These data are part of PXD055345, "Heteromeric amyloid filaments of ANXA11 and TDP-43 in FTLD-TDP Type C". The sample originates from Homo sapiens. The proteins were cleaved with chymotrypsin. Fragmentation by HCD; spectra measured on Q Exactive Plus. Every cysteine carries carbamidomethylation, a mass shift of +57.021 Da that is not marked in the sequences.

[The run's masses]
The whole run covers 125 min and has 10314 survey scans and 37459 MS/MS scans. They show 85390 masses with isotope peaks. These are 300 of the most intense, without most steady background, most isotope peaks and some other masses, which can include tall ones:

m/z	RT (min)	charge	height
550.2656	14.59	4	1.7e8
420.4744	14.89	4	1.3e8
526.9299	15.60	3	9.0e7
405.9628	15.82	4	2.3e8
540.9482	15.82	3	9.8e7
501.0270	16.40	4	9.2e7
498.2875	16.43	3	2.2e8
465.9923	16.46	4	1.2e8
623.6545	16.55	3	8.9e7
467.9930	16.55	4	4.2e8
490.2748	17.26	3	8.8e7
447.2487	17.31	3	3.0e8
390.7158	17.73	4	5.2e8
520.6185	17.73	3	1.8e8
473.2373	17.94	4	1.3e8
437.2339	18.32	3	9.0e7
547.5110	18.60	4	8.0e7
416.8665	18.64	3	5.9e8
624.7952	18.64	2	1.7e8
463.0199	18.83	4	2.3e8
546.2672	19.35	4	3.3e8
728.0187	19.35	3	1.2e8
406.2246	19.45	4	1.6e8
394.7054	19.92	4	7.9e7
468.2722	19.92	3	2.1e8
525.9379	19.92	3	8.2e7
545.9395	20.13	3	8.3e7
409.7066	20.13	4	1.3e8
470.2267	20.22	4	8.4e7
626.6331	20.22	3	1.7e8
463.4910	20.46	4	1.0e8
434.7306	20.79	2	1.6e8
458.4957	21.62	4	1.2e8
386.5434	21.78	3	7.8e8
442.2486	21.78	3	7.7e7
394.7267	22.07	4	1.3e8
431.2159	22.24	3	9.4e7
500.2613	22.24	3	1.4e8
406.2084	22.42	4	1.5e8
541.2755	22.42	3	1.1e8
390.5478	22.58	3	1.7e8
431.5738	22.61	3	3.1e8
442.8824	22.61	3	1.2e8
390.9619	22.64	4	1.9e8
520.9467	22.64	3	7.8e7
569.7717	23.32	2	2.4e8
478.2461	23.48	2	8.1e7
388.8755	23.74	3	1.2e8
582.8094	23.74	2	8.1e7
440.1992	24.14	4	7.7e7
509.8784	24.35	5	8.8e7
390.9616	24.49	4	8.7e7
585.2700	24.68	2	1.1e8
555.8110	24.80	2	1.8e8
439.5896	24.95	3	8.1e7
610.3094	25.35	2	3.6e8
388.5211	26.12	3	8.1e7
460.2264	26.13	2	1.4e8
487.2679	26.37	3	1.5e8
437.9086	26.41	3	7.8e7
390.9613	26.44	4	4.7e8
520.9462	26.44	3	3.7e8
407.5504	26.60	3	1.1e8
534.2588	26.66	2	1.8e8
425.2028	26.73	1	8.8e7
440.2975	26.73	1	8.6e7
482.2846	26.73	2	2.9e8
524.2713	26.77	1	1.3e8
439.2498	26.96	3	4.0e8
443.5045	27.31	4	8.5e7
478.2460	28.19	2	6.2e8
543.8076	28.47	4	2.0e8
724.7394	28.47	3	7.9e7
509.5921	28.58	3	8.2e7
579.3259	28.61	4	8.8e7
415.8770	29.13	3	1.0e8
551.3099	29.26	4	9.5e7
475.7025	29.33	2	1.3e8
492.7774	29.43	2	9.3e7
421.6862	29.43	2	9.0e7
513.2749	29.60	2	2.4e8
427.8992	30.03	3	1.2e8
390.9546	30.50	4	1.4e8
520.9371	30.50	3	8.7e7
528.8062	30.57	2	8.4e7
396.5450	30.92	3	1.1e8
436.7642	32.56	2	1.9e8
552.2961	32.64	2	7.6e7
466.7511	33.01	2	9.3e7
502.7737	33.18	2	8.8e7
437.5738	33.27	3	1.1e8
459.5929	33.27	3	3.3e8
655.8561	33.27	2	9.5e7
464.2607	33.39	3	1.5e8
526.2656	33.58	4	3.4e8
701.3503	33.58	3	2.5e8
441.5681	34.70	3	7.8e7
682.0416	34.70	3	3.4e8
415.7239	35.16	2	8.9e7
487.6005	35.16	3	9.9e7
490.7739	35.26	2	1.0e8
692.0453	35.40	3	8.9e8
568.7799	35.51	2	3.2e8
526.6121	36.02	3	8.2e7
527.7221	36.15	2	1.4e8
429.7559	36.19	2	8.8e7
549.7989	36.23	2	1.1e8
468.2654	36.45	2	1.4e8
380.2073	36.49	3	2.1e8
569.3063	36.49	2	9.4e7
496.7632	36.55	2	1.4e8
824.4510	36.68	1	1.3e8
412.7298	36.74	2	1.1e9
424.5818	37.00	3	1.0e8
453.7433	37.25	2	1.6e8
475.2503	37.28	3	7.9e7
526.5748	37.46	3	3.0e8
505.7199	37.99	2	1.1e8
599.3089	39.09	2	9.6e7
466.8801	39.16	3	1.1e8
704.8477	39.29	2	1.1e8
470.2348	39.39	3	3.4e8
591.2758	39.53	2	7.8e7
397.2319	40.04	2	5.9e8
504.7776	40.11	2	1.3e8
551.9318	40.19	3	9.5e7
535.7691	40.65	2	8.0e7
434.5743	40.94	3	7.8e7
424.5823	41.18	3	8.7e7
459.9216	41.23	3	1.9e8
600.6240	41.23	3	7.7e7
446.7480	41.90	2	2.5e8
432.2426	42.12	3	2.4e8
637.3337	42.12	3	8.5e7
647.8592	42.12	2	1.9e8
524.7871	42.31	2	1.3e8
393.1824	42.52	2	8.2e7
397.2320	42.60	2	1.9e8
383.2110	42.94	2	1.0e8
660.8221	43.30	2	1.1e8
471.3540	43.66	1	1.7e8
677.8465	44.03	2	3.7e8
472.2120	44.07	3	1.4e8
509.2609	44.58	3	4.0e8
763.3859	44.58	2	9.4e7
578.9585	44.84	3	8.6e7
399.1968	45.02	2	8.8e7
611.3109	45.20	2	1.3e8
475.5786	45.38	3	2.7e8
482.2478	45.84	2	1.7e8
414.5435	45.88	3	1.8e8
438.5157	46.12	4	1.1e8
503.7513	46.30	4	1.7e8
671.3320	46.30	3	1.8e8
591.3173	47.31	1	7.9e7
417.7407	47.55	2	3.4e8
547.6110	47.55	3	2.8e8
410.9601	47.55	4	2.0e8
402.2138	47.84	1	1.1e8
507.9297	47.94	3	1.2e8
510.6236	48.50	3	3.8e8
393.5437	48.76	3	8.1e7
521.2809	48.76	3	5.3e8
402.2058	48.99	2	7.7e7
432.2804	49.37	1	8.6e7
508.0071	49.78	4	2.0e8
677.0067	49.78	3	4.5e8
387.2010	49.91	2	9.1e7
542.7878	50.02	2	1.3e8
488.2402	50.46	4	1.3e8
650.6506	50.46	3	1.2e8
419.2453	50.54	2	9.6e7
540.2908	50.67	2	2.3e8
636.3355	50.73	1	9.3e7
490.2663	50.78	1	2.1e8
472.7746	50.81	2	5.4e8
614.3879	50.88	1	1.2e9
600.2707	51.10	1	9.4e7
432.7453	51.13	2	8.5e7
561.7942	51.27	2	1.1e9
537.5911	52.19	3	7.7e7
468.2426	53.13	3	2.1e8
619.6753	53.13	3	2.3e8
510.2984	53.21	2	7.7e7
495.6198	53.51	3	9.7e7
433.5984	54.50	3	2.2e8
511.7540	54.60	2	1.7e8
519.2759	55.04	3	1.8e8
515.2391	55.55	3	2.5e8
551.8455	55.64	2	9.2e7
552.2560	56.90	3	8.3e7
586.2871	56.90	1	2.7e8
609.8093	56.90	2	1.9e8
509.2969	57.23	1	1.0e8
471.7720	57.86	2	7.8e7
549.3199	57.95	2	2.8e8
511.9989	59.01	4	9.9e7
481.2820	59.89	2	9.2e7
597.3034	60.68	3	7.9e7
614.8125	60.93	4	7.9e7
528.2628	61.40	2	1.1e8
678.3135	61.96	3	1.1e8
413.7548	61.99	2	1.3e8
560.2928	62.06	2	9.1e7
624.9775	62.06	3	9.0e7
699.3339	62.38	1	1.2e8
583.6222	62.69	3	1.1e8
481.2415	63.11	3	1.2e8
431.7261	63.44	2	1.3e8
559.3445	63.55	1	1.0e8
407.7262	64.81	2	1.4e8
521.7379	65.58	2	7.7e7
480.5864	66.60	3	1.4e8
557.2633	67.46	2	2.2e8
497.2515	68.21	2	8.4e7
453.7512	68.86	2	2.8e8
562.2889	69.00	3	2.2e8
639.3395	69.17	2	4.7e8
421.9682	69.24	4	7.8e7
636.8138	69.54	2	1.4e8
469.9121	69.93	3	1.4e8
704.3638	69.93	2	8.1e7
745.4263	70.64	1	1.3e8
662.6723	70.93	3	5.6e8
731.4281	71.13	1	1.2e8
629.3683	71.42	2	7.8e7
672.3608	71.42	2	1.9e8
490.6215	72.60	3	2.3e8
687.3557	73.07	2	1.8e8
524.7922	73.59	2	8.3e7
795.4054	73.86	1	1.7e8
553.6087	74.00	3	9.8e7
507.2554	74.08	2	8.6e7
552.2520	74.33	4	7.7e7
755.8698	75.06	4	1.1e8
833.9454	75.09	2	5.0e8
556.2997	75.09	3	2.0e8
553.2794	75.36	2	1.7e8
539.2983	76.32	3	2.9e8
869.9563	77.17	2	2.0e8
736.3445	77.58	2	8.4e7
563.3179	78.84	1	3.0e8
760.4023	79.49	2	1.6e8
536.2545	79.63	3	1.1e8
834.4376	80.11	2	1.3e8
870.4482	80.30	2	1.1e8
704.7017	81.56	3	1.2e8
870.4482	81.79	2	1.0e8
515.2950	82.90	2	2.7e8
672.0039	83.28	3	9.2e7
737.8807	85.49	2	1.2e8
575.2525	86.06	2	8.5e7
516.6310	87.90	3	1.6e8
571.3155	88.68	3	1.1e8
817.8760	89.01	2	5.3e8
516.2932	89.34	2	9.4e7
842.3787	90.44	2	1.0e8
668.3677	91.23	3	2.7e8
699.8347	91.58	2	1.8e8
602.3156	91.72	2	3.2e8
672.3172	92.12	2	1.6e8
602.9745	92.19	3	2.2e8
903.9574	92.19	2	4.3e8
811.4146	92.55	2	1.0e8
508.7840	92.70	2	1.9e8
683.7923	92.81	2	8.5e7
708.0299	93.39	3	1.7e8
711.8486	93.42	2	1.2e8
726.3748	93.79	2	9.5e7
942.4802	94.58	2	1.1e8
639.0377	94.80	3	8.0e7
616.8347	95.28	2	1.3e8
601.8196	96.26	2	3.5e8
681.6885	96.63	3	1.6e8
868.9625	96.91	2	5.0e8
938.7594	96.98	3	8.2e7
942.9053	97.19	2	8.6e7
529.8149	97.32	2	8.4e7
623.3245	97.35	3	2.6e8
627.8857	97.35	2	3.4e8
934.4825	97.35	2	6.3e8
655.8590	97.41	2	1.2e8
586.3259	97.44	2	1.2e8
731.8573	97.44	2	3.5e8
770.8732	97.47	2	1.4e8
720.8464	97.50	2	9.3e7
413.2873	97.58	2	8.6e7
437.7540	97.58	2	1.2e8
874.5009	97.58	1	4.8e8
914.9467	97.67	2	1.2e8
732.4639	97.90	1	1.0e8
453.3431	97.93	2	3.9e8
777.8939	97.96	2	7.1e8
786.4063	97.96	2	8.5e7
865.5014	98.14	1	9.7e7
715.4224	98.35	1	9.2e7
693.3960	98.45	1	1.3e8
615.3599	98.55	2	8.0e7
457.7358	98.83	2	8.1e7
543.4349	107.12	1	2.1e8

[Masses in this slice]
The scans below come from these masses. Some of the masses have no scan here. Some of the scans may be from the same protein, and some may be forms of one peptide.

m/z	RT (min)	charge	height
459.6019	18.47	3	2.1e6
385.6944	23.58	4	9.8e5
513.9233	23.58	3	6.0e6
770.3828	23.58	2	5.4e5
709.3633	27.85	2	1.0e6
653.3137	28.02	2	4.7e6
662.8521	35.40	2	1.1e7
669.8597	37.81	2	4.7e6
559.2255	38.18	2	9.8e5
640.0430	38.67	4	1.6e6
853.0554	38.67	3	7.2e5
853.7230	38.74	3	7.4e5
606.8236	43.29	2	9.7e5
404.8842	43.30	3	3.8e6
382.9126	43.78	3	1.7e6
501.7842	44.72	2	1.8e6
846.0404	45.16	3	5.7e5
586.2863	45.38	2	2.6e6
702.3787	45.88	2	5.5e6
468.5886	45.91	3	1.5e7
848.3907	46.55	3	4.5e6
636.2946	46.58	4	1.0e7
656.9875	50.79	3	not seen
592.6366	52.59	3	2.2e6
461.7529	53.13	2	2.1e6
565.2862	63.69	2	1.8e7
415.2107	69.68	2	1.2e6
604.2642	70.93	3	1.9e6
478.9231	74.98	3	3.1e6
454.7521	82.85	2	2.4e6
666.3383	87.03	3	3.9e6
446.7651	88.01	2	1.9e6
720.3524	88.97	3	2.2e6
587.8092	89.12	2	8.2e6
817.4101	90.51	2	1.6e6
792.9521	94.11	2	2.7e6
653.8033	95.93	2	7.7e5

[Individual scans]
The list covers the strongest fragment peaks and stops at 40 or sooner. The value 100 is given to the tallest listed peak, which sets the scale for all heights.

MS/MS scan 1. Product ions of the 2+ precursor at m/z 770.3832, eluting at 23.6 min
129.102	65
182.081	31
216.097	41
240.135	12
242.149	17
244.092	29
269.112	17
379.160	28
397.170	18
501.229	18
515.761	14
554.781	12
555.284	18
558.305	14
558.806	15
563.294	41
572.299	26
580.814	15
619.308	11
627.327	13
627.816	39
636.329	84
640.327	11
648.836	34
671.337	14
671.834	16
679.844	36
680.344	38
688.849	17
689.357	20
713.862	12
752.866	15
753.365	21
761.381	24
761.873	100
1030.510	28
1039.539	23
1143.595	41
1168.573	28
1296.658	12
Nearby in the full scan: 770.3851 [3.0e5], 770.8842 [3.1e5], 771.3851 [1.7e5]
Best match: NEKEMRNKLQSY
Est. probability: 99%
Ions assigned: precursor-NH3^2 (761.873), b10^2 (636.329), b9-H2O^2 (563.294), a2 (216.097), b9 (1143.595), b10-NH3^2 (627.816), b11^2 isotope (680.344), b11^2 (679.844), y10^2 (648.836), y1 (182.081), b2 (244.092), b8 (1030.510), y9 (1168.573), y3-H2O (379.160), b9^2 (572.299), precursor-H2O^2 (761.381), y8 (1039.539), b4 (501.229), y3 (397.170), internal-LQ (242.149), y2 (269.112), b11-NH3^2 isotope (671.834), b8^2 (515.761), b11-NH3^2 (671.337), b10-H2O^2 (627.327), y10 (1296.658), y10-NH3^2 (640.327)

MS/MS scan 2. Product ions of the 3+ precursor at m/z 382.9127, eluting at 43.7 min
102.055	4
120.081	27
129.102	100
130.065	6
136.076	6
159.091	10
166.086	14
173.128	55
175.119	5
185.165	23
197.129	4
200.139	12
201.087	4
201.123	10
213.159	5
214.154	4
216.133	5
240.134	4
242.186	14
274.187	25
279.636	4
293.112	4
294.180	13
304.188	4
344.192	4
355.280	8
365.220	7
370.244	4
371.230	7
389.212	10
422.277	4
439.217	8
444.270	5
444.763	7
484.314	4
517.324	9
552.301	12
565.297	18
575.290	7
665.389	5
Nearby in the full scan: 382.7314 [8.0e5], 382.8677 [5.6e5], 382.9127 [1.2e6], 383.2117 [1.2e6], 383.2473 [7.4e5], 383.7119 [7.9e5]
Best match: LKQIEIKKF
Est. probability: 85%
Ions assigned: immonium F (120.081), b2 (242.186), y1 (166.086), y2 (294.180), y8^2 (517.324), y7-NH3^2 (444.763), internal-EIK (371.230), y7-H2O^2 (444.270), b3 (370.244), y3 (422.277), internal-IEIK (484.314), immonium E (102.055)

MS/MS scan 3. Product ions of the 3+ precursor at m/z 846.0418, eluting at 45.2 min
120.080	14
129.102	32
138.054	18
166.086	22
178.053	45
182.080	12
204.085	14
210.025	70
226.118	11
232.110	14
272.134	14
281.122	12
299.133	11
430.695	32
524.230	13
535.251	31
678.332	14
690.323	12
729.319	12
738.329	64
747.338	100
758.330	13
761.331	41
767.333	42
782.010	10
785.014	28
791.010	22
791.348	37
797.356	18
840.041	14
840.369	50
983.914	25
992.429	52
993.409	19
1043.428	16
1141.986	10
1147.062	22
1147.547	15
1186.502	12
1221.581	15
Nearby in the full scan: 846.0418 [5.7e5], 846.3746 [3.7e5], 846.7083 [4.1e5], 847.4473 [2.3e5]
Best match: RDRSETDRAGYAN[+0.9840]GSGYGSPNSAF
Est. probability: 25%
Other candidates: RDRSETDR[+0.9840]AGYANGSGYGSPNSAF 5%
Localization is not certain.
Ions assigned (first sequence): b13^2 (747.338), b13-H2O^2 (738.329), b19-H2O^2 (992.429), precursor-NH3^3 (840.369), b14-NH3^2 (767.333), b7^2 (430.695), y5 (535.251), y1 (166.086), y11 (1043.428), immonium F (120.080), precursor-H2O^3 (840.041), b2 (272.134), internal-SPN-H2O (281.122), internal-SPN (299.133), b22-NH3^2 (1141.986)

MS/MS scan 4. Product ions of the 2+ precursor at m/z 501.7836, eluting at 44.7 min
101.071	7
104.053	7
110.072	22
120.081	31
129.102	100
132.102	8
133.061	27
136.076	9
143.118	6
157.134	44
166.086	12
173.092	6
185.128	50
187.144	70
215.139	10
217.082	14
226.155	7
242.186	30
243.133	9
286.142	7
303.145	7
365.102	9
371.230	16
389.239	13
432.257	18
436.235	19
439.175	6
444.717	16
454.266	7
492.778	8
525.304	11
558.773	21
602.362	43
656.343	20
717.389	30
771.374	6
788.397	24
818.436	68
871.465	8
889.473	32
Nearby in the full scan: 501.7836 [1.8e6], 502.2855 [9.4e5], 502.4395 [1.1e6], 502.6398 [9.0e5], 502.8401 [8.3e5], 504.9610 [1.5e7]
Best match: IATDVASRGL
Est. probability: 98%
Ions assigned: y8 (818.436), b2 (185.128), a2 (157.134), y6 (602.362), y9 (889.473), y7 (717.389), b9^2 (436.235), y4 (432.257), precursor-H2O^2 (492.778), b9 (871.465), y1 (132.102), internal-DVA (286.142)

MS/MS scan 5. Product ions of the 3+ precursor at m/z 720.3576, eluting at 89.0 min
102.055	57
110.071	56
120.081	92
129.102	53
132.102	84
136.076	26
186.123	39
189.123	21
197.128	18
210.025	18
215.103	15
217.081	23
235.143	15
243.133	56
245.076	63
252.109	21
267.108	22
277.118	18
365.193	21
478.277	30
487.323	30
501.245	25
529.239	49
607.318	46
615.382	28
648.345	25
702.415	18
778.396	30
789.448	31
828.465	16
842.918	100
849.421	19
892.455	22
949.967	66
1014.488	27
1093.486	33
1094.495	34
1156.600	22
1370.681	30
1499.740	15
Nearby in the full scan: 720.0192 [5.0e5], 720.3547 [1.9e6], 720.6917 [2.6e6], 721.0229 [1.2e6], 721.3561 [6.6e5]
Best match: YVEHPEVARLTPYEVDEL
Est. probability: 90%
Ions assigned: b14^2 (842.918), y1 (132.102), b16^2 (949.967), immonium E (102.055), y2-H2O (243.133), immonium H (110.071), b4 (529.239), b13^2 (778.396), b17^2 (1014.488), immonium Y (136.076), a4 (501.245), b11^2 (648.345), b15^2 (892.455), a2 (235.143)

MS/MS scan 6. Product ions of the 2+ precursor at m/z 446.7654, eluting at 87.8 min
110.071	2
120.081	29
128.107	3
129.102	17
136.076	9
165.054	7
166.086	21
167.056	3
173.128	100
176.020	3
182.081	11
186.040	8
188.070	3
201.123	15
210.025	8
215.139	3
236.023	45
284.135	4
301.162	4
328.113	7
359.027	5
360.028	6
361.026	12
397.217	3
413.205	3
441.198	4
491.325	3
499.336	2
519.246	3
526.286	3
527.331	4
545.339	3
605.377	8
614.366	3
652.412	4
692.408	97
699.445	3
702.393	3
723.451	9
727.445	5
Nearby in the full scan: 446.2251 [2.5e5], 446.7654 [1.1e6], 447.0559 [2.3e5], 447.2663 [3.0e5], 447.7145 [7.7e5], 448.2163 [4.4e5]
Best match: SLSGRLLF
Est. probability: 98%
Ions assigned: a2 (173.128), y6 (692.408), immonium F (120.081), y1 (166.086), b2 (201.123), y5 (605.377), b7 (727.445), internal-SGR (301.162), b6 (614.366), a7 (699.445)

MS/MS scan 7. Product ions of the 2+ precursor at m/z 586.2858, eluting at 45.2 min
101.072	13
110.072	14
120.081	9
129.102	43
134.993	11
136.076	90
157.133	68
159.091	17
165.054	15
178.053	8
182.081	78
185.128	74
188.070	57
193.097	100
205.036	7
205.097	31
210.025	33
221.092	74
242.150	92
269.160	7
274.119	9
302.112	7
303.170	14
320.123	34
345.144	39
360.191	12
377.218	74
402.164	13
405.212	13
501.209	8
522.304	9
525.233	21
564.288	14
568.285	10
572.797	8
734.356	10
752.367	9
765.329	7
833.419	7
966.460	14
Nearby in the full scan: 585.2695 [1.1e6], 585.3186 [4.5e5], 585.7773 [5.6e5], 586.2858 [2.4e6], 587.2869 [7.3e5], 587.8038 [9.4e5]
Best match: LANHQSTVDW with an M+1 precursor
Est. probability: 90%
Ions assigned: b2 (185.128), a2 (157.133), y2 (320.123), y1 (205.097), immonium W (159.091), b9 (966.460), b5 (564.288), immonium H (110.072), immonium Q (101.072), b7-H2O (734.356), b7 (752.367), y2-H2O (302.112), b8-H2O (833.419)

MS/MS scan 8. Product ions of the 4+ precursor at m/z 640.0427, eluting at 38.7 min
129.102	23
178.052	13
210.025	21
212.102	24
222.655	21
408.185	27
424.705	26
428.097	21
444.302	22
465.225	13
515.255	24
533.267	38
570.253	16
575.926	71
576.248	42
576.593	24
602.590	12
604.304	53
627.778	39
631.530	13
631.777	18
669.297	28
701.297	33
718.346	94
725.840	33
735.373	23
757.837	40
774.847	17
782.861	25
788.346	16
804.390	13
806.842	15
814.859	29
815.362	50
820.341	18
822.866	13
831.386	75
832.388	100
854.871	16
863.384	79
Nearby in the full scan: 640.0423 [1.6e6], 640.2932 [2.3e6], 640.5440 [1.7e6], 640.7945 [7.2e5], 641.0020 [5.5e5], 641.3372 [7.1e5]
Best match: RTTSSANNPNLM[+15.9949]YQDECDRRL
Est. probability: 99%
Ions assigned: b8 (832.388), b7 (718.346), y13^2 (863.384), y13-CH4SO^2 (831.386), y13^3 (575.926), b6 (604.304), b8-NH3 (815.362), y11^2 (757.837), y9^2 (627.778), b5 (533.267), y10^2 (701.297), y11-CH4SO^2 (725.840), y12^2 (814.859), y10-CH4SO^2 (669.297), b8-NH3^2 (408.185), y6^2 (424.705), y12-CH4SO^2 (782.861), b5-H2O (515.255), internal-NP (212.102), y3 (444.302), y3^2 (222.655), y13-NH3^2 (854.871), a8 (804.390), b9^2 (465.225)

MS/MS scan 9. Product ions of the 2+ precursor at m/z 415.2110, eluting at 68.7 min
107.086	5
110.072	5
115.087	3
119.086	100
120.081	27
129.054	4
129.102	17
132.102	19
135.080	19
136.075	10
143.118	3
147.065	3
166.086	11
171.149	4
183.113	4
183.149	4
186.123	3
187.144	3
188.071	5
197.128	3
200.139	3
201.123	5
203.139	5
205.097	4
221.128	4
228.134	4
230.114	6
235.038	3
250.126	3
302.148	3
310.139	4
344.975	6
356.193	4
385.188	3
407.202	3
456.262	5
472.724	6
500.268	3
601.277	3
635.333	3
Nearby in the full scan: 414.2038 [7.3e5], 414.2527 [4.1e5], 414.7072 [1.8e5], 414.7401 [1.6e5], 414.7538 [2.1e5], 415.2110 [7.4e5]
Best match: unidentified

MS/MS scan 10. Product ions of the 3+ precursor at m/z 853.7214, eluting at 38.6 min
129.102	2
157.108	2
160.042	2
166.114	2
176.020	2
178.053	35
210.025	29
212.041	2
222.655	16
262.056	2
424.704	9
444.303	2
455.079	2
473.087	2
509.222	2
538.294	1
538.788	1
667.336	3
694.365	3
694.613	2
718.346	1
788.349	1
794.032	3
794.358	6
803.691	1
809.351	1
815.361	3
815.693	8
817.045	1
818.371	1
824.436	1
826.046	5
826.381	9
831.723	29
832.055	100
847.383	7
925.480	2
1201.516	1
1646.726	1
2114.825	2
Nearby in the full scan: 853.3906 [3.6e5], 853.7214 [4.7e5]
Best match: RTTSSANNPNLM[+15.9949]YQDECDRRL with an M+2 precursor
Est. probability: 55%
Ions assigned: precursor-CH4SO^3 isotope (832.055), precursor-CH4SO^3 (831.723), y3^2 (222.655), y6^2 (424.704), precursor-NH3^3 (847.383), b8-NH3 (815.361), y3 (444.303), b7 (718.346)

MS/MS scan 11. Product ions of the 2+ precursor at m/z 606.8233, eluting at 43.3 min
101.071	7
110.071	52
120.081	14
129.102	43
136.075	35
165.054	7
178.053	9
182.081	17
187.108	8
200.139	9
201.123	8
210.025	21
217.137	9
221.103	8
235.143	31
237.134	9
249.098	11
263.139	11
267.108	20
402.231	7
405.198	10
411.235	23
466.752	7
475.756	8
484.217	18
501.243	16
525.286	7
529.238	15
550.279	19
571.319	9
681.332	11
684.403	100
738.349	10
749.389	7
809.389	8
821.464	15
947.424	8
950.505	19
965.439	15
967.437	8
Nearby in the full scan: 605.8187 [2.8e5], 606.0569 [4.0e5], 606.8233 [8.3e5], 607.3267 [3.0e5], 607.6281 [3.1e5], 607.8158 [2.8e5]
Best match: YVEHPEVARL
Est. probability: 90%
Ions assigned: y6 (684.403), immonium H (110.071), immonium Y (136.075), a2 (235.143), y7^2 (411.235), internal-EH (267.108), y8 (950.505), a4 (501.243), y7 (821.464), b4 (529.238), internal-EH-H2O (249.098), b2 (263.139), y8^2 (475.756), y8-H2O^2 (466.752), y7-H2O^2 (402.231), y9^2 (525.286)

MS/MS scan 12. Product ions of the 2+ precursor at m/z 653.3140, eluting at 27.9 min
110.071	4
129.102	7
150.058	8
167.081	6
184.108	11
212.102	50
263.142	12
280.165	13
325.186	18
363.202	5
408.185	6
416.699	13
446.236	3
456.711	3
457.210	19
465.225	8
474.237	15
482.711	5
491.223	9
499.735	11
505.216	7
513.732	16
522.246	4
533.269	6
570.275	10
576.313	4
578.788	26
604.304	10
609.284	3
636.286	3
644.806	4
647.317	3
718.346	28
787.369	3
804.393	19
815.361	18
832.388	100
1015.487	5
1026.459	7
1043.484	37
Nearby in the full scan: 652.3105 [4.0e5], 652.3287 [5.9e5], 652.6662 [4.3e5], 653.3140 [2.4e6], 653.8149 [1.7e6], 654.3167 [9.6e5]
Against scan 8, this peptide measures about 1251.53 Da lighter. Shared peaks include scan 8's b5, b6, b7, b8 and b9^2.
Best match: RTTSSANNPNLM
Est. probability: 99%
Ions assigned: b8 (832.388), internal-NP (212.102), b10 (1043.484), b7 (718.346), b11^2 (578.788), y4-NH3 (457.210), a8 (804.393), internal-PNL (325.186), b8-NH3 (815.361), b10-NH3^2 (513.732), y4 (474.237), b8^2 (416.699), y2 (263.142), internal-NP-CO (184.108), b6 (604.304), b11-NH3^2 (570.275), y1 (150.058), b9^2 (465.225), b10-NH3 (1026.459), b8-NH3^2 (408.185), b5 (533.269), a10 (1015.487), b10^2 (522.246), precursor-NH3^2 (644.806), a6 (576.313), b4 (446.236), b9-NH3^2 (456.711)

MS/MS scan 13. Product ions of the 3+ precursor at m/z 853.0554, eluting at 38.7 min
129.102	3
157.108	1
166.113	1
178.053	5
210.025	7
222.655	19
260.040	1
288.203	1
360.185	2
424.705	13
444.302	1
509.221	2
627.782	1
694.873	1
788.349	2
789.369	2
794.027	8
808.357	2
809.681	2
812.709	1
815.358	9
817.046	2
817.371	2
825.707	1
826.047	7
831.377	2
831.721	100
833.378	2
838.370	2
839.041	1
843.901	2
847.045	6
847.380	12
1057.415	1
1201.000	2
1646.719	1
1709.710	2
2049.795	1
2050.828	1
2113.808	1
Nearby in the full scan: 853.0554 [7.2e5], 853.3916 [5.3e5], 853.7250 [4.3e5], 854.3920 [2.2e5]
The same neutral mass as scan 8, at another charge and at about the same time. The peaks in common include that scan's y3, y3^2, y6^2 and y9^2.
Best match: RTTSSANNPNLM[+15.9949]YQDECDRRL
Est. probability: 90%
Ions assigned: precursor-CH4SO^3 (831.721), y3^2 (222.655), y6^2 (424.705), precursor-NH3^3 (847.380), b8-NH3 (815.358), precursor-H2O^3 (847.045), y5^2 (360.185), y6-NH3 (831.377), y3 (444.302), b18^2 (1057.415), y9^2 (627.782), y2 (288.203)

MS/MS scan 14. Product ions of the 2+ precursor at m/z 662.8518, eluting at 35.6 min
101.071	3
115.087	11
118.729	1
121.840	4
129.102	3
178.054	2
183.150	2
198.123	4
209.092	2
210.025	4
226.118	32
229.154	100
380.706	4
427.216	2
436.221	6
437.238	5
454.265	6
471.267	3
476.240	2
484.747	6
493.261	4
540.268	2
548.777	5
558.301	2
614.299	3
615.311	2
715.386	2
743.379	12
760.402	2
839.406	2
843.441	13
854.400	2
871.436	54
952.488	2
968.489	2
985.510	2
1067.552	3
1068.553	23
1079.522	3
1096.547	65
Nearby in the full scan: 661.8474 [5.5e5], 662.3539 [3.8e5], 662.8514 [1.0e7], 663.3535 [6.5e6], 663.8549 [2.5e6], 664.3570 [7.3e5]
Best match: SGIGRSGQQPQPL
Est. probability: 99%
Ions assigned: y2 (229.154), b11 (1096.547), b9 (871.436), internal-QP (226.118), a11 (1068.553), a9 (843.441), b8 (743.379), b10^2 (484.747), y4 (454.265), b9^2 (436.221), y4-NH3 (437.238), b11^2 (548.777), internal-QP-CO (198.123), y10 (1067.552), immonium Q (101.071), b5 (471.267), b11-NH3 (1079.522), b11-NH3^2 (540.268), b9-H2O^2 (427.216), b10 (968.489), a8 (715.386), b6 (558.301), b10-NH3^2 (476.240)

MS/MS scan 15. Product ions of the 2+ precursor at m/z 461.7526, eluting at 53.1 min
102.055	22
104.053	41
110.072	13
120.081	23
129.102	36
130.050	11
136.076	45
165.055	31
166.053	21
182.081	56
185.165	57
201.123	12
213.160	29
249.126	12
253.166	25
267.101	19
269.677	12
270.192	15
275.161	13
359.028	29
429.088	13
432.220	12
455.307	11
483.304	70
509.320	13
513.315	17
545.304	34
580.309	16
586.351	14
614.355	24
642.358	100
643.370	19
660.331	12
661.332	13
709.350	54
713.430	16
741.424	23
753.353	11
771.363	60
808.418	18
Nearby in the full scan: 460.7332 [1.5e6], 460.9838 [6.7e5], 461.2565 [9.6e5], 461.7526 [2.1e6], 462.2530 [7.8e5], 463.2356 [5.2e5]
Best match: TARALEVY
Est. probability: 70%
Ions assigned: b6 (642.358), y1 (182.081), immonium Y (136.076), b7 (741.424), immonium E (102.055), b5 (513.315), a7 (713.430)

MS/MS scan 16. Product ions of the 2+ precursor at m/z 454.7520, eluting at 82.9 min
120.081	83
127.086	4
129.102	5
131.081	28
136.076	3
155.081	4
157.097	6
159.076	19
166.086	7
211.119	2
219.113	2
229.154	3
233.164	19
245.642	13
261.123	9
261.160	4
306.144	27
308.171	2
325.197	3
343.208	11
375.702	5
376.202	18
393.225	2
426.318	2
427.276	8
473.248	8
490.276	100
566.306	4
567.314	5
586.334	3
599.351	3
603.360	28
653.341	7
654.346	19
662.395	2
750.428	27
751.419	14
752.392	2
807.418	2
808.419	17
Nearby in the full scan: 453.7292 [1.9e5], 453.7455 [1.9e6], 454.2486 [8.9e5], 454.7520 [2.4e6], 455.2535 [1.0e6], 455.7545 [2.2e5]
Best match: SAFLPARF
Est. probability: 99%
Ions assigned: y4 (490.276), immonium F (120.081), y5 (603.360), a2 (131.081), y6 (750.428), b3 (306.144), internal-FL-CO (233.164), b2 (159.076), y4^2 (245.642), y4-NH3 (473.248), y1 (166.086), internal-FL (261.160), internal-PAR (325.197), y5-NH3 (586.334), y3 (393.225), internal-AF (219.113)

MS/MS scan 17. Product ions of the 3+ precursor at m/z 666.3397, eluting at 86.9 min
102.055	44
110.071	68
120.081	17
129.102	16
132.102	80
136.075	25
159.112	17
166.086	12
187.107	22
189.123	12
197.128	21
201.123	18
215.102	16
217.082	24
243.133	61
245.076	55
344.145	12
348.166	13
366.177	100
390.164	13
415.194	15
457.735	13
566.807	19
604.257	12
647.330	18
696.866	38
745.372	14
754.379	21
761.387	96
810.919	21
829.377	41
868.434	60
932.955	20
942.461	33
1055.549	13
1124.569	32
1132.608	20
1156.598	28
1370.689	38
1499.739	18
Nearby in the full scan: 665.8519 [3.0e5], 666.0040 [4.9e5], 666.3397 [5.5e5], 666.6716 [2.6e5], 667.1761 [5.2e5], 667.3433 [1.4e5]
Best match: VEHPEVARLTPYEVDEL with an M+1 precursor
Est. probability: 90%
Ions assigned: b3 (366.177), b13^2 (761.387), y1 (132.102), immonium H (110.071), y2-H2O (243.133), b15^2 (868.434), internal-DE (245.076), immonium E (102.055), b12^2 (696.866), immonium Y (136.075), internal-DE-CO (217.082), internal-VD-CO (187.107), b14^2 (810.919), b10 (1132.608), b16^2 (932.955), b10^2 (566.807), a2 (201.123), internal-VD (215.102), b3-H2O (348.166), internal-PYE (390.164), internal-EVD (344.145), internal-PYEVD (604.257)

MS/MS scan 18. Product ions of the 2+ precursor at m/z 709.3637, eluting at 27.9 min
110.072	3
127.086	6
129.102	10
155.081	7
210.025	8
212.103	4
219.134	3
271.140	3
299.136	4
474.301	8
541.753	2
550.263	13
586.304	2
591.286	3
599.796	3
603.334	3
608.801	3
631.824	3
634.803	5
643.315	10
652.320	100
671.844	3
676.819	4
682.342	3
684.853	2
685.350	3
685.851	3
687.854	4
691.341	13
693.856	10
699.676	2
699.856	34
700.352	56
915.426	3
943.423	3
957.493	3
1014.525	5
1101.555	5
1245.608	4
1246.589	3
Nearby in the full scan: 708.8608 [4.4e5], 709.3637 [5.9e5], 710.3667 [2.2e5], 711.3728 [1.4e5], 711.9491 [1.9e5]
Best match: GPGSSGGSARERVSL with an M+1 precursor
Est. probability: 99%
Ions assigned: precursor-NH3^2 (700.352), precursor-H2O^2 (699.856), b12^2 (550.263), b14^2 (643.315), y4 (474.301), b2 (155.081), a2 (127.086), b14-NH3^2 (634.803), y11-NH3 (1101.555), y10-NH3 (1014.525), b3 (212.103), b4 (299.136), y13-NH3 (1245.608), b11 (943.423), y9-NH3 (957.493), y5 (603.334), y14-NH3^2 (671.844), y2 (219.134), b13-NH3^2 (591.286), b13^2 (599.796), a4 (271.140), y13^2 (631.824), a11 (915.426), b12-NH3^2 (541.753)

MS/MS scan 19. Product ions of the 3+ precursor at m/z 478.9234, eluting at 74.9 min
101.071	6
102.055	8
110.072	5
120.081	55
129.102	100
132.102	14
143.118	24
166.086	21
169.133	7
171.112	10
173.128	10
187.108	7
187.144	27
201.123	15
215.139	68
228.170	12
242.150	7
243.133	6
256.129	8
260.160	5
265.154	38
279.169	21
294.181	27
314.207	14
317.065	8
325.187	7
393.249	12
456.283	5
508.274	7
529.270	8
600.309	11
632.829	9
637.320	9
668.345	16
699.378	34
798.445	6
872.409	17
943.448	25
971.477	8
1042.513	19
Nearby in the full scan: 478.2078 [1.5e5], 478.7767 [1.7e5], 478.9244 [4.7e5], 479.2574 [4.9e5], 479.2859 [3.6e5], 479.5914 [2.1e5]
Best match: VASRGLDVEDVKF
Est. probability: 98%
Ions assigned: immonium F (120.081), b7 (699.378), y2 (294.181), a2 (143.118), y1 (166.086), b10 (1042.513), y12^2 (668.345), y3 (393.249), b2 (171.112), y11^2 (632.829), y5 (637.320), immonium E (102.055), y4 (508.274), b8 (798.445)

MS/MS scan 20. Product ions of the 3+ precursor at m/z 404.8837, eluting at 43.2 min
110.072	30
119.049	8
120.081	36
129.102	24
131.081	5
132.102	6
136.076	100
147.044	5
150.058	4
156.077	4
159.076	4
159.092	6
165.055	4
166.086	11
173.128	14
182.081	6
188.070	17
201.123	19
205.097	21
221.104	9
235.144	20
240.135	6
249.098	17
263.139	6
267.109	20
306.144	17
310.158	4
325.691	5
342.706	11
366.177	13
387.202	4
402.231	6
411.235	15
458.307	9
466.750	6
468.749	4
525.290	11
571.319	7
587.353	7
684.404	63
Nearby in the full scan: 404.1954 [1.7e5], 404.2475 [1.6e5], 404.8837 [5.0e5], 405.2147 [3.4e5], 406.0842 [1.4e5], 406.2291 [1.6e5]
Same neutral mass as scan 11, at another charge and at about the same time. Recurring here: scan 11's b2, y6, y7^2 and y9^2.
Best match: YVEHPEVARL
Est. probability: 99%
Ions assigned: immonium Y (136.076), y6 (684.404), immonium H (110.072), internal-EH (267.109), a2 (235.144), internal-EH-H2O (249.098), y7^2 (411.235), internal-VEH (366.177), y6^2 (342.706), y9^2 (525.290), y4 (458.307), y5 (587.353), y1 (132.102), b2 (263.139), y7-H2O^2 (402.231), y8-H2O^2 (466.750)

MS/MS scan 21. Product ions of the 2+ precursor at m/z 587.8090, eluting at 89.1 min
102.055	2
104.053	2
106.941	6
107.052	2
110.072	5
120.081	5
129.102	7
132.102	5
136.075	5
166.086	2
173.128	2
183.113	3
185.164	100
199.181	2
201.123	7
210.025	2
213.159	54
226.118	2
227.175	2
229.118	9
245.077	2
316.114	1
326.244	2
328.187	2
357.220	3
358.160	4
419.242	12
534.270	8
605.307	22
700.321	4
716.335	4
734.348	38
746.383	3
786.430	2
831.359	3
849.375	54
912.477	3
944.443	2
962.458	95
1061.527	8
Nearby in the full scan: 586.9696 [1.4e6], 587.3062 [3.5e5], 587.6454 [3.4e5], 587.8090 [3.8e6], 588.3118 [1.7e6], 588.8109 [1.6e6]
Best match: LVLDEADRML
Est. probability: 99%
Ions assigned: a2 (185.164), y8 (962.458), b2 (213.159), y7 (849.375), y6 (734.348), y5 (605.307), y3 (419.242), internal-LD (229.118), y9 (1061.527), y4 (534.270), internal-LD-CO (201.123), y1 (132.102), y6-H2O (716.335), internal-LDE (358.160), y7-H2O (831.359), b8 (912.477), y8-H2O (944.443), internal-DE (245.077), immonium M (104.053), b3 (326.244), internal-VLD (328.187), immonium E (102.055), internal-DEA (316.114)

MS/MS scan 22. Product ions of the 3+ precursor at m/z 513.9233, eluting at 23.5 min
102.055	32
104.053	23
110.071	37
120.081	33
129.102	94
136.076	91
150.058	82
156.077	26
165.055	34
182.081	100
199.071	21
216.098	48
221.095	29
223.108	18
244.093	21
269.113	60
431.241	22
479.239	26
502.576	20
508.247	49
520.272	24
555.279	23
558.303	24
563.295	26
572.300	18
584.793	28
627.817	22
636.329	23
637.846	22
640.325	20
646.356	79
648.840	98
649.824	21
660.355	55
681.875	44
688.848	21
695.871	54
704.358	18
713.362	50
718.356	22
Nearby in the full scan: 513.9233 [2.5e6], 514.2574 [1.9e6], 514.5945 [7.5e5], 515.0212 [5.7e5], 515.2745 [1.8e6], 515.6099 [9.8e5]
The same neutral mass as scan 1, at another charge and at about the same time. The peaks in common include scan 1's b2, b9^2, b10^2, y1, y2 and y10^2.
Best match: NEKEMRNKLQSY
Est. probability: 99%
Ions assigned: y1 (182.081), y10^2 (648.840), immonium Y (136.076), y2 (269.113), y11^2 (713.362), precursor-NH3^3 (508.247), a2 (216.098), immonium E (102.055), y9^2 (584.793), b9-H2O^2 (563.295), y8^2 (520.272), immonium M (104.053), b10^2 (636.329), b10-NH3^2 (627.817), b2 (244.093), y10-NH3^2 (640.325), y11-H2O^2 (704.358), b9^2 (572.300)

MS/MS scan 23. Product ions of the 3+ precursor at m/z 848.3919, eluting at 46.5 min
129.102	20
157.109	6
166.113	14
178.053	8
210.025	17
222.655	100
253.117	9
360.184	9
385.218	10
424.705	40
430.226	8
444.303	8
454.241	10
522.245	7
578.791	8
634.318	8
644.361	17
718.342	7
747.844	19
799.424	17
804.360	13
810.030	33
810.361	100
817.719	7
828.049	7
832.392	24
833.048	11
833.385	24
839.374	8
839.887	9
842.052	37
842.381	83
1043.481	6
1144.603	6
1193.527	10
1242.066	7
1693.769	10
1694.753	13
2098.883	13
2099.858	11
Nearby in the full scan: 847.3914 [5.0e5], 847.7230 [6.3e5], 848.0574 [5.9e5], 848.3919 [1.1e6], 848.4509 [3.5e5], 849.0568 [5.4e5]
Best match: RTTSSANNPNLMYQDECDRRL with an M+2 precursor
Est. probability: 90%
Ions assigned: y3^2 (222.655), precursor-NH3^3 isotope (842.381), y6^2 (424.705), precursor-NH3^3 (842.052), b8 (832.392), b15 (1693.769), y5^2 (360.184), b11^2 (578.791), y3 (444.303), b7 (718.342), b10^2 (522.245), b10 (1043.481)

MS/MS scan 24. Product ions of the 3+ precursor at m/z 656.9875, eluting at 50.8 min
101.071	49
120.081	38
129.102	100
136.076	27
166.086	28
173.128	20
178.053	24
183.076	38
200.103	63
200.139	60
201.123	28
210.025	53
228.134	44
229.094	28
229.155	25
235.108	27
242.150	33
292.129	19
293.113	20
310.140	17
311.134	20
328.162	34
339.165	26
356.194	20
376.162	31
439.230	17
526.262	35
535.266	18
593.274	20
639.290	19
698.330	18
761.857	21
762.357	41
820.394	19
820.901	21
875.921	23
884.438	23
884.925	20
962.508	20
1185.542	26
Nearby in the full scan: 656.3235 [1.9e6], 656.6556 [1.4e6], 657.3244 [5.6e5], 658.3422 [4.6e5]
Best match: AQQVQQVADDYGKCSRL with an M+3 precursor
Est. probability: 50%
Other candidates: AQQVQQ[+0.9840]VADDYGKCSRL with an M+2 precursor 5%
Deamidation and a 13C precursor both add about 1 Da.
Ions assigned (first sequence): b2 (200.103), immonium Q (101.071), y13-NH3^2 isotope (762.357), b2-NH3 (183.076), b3 (328.162), immonium Y (136.076), y13-NH3^2 (761.857), b3-NH3 (311.134), y4 (535.266)

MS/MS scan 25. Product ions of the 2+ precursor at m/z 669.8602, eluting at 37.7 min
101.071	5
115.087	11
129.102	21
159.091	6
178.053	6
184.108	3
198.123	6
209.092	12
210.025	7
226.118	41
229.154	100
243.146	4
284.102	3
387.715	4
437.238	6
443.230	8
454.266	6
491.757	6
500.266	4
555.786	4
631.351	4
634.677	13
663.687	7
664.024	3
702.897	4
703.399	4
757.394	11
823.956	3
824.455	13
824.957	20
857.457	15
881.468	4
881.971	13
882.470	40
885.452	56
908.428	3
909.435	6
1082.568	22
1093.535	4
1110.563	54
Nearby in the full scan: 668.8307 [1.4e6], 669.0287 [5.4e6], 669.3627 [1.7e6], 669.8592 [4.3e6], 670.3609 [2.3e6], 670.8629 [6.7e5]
Best match: SGIGR[+14.0157]SGQQPQPL
Est. probability: 35%
Ions assigned: y2 (229.154), b9 (885.452), b11 (1110.563), internal-QP (226.118), a11 (1082.568), a9 (857.457), b8 (757.394), b9^2 (443.230), internal-QP-CO (198.123), y4 (454.266), b10^2 (491.757), y4-NH3 (437.238), immonium Q (101.071), b11^2 (555.786), b11-NH3 (1093.535)

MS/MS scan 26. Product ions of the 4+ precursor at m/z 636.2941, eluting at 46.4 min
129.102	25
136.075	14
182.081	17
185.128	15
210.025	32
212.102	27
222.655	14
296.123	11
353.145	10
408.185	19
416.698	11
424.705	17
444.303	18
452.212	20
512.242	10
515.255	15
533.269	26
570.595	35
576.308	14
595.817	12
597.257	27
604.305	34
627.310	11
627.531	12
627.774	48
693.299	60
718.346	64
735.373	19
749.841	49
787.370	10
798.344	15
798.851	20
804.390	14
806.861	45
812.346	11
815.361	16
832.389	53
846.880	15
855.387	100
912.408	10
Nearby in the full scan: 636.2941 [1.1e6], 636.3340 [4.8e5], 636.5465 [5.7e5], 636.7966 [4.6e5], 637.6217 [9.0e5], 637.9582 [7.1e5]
Best match: RTTSSANNPNLMYQDECDRRL with an M+1 precursor
Est. probability: 99%
Ions assigned: y13^2 (855.387), b7 (718.346), y10^2 (693.299), b8 (832.389), y11^2 (749.841), y9^2 (627.774), y12^2 (806.861), y13^3 (570.595), b6 (604.305), internal-NP (212.102), b5 (533.269), y12-NH3^2 isotope (798.851), b8-NH3^2 (408.185), y3 (444.303), y6^2 (424.705), b8-NH3 (815.361), y13-NH3^2 (846.880), y12-NH3^2 (798.344), b5-H2O (515.255), a6 (576.308), y3^2 (222.655), immonium Y (136.075), a8 (804.390), b8^2 (416.698), y14^2 (912.408)

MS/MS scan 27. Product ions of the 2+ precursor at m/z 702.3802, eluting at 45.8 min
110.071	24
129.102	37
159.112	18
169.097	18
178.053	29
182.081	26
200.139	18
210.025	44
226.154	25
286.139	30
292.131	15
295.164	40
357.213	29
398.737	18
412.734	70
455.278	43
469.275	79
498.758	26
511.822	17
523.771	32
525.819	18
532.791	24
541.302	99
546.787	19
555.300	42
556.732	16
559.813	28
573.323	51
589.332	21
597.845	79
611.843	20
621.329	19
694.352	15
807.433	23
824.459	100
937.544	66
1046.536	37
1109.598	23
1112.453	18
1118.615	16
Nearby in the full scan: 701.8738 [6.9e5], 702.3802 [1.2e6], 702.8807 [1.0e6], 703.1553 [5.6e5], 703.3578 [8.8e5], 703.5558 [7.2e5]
Best match: GDLPKNKENIIY
Est. probability: 90%
Ions assigned: b10^2 (555.300), y2 (295.164), b3 (286.139), y9^2 (559.813), y1 (182.081), b9^2 (498.758), b10 (1109.598), b11^2 (611.843), b10-NH3^2 (546.787), y9 (1118.615)

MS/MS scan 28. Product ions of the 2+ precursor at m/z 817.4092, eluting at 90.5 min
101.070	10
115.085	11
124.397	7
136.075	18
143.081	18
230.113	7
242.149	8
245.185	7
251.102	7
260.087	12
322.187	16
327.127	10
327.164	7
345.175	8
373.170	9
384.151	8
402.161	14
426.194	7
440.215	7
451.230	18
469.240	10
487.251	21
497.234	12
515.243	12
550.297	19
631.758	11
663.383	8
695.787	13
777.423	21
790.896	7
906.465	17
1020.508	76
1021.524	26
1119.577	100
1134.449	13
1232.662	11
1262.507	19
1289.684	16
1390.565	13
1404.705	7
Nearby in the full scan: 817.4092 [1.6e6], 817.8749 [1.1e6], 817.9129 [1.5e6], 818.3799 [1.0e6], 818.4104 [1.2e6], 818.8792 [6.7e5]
Best match: AASDGIVNENLVERF
Est. probability: 99%
Ions assigned: y9 (1119.577), y8 (1020.508), y6 (777.423), a6 (487.251), y4 (550.297), y3 (451.230), b2 (143.081), y7 (906.465), y2 (322.187), y11 (1289.684), b5 (402.161), b6-H2O (497.234), internal-SDG (260.087), b6 (515.243), a2 (115.085), y10 (1232.662), b4-H2O (327.127), internal-SDGI (373.170), b5-H2O (384.151), y5 (663.383), b3 (230.113), y12 (1404.705)

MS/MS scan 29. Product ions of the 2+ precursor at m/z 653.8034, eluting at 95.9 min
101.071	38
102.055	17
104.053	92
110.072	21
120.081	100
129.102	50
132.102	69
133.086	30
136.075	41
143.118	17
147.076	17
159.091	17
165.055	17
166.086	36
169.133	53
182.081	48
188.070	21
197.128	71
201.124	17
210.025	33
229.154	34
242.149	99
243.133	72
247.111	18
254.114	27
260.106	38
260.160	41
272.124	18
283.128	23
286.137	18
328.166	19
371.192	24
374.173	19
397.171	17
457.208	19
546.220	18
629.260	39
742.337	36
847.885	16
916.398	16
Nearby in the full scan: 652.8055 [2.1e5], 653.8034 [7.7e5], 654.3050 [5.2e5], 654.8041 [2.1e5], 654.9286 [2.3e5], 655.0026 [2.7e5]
Best match: SSPVMEGDLMQL
Est. probability: 90%
Ions assigned: y2-H2O (242.149), immonium M (104.053), y2-NH3 (243.133), y1 (132.102), y2 (260.160), internal-PVMEGD (629.260), immonium Q (101.071), b3-H2O (254.114), b4 (371.192), y3-NH3 (374.173), internal-PVME (457.208), internal-PVM (328.166), internal-GDL (286.137), b3 (272.124), a2 (147.076), immonium E (102.055), b9 (916.398)

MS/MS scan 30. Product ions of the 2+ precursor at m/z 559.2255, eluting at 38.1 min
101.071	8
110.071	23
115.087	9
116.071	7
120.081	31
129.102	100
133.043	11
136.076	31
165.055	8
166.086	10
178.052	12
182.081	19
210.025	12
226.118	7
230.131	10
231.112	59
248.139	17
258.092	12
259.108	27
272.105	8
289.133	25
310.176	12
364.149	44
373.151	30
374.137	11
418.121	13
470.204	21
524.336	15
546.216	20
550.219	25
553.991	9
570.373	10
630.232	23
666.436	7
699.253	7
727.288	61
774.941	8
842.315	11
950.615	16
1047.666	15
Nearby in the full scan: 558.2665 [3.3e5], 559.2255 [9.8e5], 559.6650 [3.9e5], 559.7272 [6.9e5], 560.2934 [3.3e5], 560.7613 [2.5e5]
Best match: QFDPCCKY
Est. probability: 99%
Ions assigned: y5 (727.288), y5^2 (364.149), immonium F (120.081), immonium Y (136.076), b3-H2O (373.151), b2-NH3 (259.108), internal-CK (289.133), precursor-H2O^2 (550.219), y4 (630.232), y3 (470.204), internal-PCCK (546.216), y1 (182.081), a2 (248.139), internal-PCC (418.121), y2 (310.176), internal-PC (258.092), b3-NH3 (374.137), immonium C(cam) (133.043), y6 (842.315), a1 (101.071)

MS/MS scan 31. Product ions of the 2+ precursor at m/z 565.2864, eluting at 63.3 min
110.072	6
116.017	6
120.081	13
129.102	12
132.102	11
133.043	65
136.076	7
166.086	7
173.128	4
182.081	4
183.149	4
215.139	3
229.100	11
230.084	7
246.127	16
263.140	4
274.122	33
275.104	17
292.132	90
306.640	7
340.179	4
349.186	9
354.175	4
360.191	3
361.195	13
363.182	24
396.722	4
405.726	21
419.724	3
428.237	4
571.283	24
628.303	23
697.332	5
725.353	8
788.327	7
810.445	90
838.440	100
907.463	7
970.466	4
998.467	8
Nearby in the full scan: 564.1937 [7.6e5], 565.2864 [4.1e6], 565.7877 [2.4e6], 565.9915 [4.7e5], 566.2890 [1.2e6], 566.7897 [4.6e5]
Best match: LERGDGPICL
Est. probability: 99%
Ions assigned: b8 (838.440), a8 (810.445), y2 (292.132), immonium C(cam) (133.043), y2-H2O (274.122), b7^2 (363.182), b5 (571.283), b6 (628.303), y1 (132.102), b9 (998.467), b7 (725.353), b7-H2O^2 (354.175), b8^2 (419.724), a2 (215.139)

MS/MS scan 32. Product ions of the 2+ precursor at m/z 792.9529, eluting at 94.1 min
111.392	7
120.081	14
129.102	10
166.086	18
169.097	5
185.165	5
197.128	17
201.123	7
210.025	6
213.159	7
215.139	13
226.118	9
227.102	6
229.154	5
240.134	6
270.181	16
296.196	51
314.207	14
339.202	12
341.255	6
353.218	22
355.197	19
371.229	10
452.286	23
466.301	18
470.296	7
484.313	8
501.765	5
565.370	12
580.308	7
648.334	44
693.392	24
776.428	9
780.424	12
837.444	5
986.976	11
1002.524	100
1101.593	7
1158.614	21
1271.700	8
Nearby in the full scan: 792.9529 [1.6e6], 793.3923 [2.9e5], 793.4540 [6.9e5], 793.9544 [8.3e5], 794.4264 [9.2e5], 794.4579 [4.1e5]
Best match: LTVLGVPEKPQISGF
Est. probability: 99%
Ions assigned: y9 (1002.524), b3-H2O (296.196), y6 (648.334), internal-PEKPQI (693.392), y11 (1158.614), internal-PEK (355.197), y1 (166.086), b5-H2O (466.301), b2-H2O (197.128), internal-VLG (270.181), immonium F (120.081), b3 (314.207), b2 (215.139), internal-PQI (339.202), b6-H2O (565.370), internal-TVLG (371.229), y7 (776.428), internal-PQ (226.118), b5 (484.313), y12 (1271.700), internal-PEKPQ (580.308), y10 (1101.593), internal-VL (213.159), internal-TV (201.123), internal-PE (227.102), internal-VL-CO (185.165), y9^2 (501.765)

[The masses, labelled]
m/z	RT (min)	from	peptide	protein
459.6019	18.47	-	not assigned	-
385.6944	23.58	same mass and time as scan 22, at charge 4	NEKEMRNKLQSY	AGPAT5
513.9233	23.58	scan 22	NEKEMRNKLQSY	AGPAT5
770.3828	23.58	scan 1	NEKEMRNKLQSY	AGPAT5
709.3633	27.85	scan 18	GPGSSGGSARERVSL with an M+1 precursor	TMEM11
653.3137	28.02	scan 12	RTTSSANNPNLM	DDX17
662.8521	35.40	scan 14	SGIGRSGQQPQPL	DDX17
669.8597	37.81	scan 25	SGIGR[+14.0157]SGQQPQPL (only a guess)	DDX17, if the peptide is right
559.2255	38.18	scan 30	QFDPCCKY	TMEM11
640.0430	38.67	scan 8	RTTSSANNPNLM[+15.9949]YQDECDRRL	DDX17
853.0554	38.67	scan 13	RTTSSANNPNLM[+15.9949]YQDECDRRL	DDX17
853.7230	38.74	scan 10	RTTSSANNPNLM[+15.9949]YQDECDRRL with an M+2 precursor (uncertain)	DDX17, if the peptide is right
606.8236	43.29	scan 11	YVEHPEVARL	DDX17
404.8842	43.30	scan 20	YVEHPEVARL	DDX17
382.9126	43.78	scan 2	LKQIEIKKF	-
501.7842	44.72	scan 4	IATDVASRGL	DDX17 (or a close relative)
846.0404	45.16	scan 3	RDRSETDRAGYAN[+0.9840]GSGYGSPNSAF (only a guess)	DDX17, if the peptide is right
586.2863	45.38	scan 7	LANHQSTVDW with an M+1 precursor	AGPAT5
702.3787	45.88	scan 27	GDLPKNKENIIY	AGPAT5
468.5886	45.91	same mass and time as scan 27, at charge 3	GDLPKNKENIIY	AGPAT5
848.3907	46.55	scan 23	RTTSSANNPNLMYQDECDRRL with an M+2 precursor	DDX17
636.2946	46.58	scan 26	RTTSSANNPNLMYQDECDRRL with an M+1 precursor	DDX17
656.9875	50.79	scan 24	AQQVQQVADDYGKCSRL with an M+3 precursor (uncertain)	DDX17, if the peptide is right
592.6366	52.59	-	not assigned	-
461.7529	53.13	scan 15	TARALEVY (uncertain)	-
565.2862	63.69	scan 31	LERGDGPICL	DDX17 (or a close relative)
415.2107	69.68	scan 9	not assigned	-
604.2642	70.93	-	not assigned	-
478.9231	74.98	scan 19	VASRGLDVEDVKF	DDX17 (or a close relative)
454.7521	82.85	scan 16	SAFLPARF	AGPAT5
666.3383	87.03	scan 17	VEHPEVARLTPYEVDEL with an M+1 precursor	DDX17
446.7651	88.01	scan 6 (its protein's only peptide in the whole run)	SLSGRLLF	GNB3 (or a close relative) (rests on one peptide)
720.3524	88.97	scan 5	YVEHPEVARLTPYEVDEL	DDX17
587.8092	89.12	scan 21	LVLDEADRML	DDX17 (or a close relative)
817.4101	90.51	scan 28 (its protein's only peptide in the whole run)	AASDGIVNENLVERF	RRM2B (or a close relative) (rests on one peptide)
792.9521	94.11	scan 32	LTVLGVPEKPQISGF	CADM2
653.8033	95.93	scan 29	SSPVMEGDLMQL	CADM2

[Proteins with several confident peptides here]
- Scans 1, 7, 16, 22 and 27: 4 peptides of 1-acyl-sn-glycerol-3-phosphate acyltransferase epsilon (AGPAT5, Q9NUQ2). These scans cover residues 39-46, 78-99 and 148-159 of its 364 residues.
- Scans 4, 5, 8, 11, 12, 13, 14, 17, 19, 20, 21, 23, 26 and 31: 10 peptides of Probable ATP-dependent RNA helicase DDX17 (DDX17, Q92841). These scans cover residues 135-152, 239-248, 322-331, 473-489, 568-588 and 680-692 of its 729 residues. 4 of the peptides could also come from a close relative. Scans 3, 10, 24 and 25 may belong here too.
- Scans 18 and 30: 2 peptides of Transmembrane protein 11, mitochondrial (TMEM11, P17152). These scans cover residues 10-24 and 127-134 of its 192 residues.
- Scans 29 and 32: 2 peptides of Cell adhesion molecule 2 (CADM2, Q8N3J6). These scans cover residues 118-144 of its 435 residues.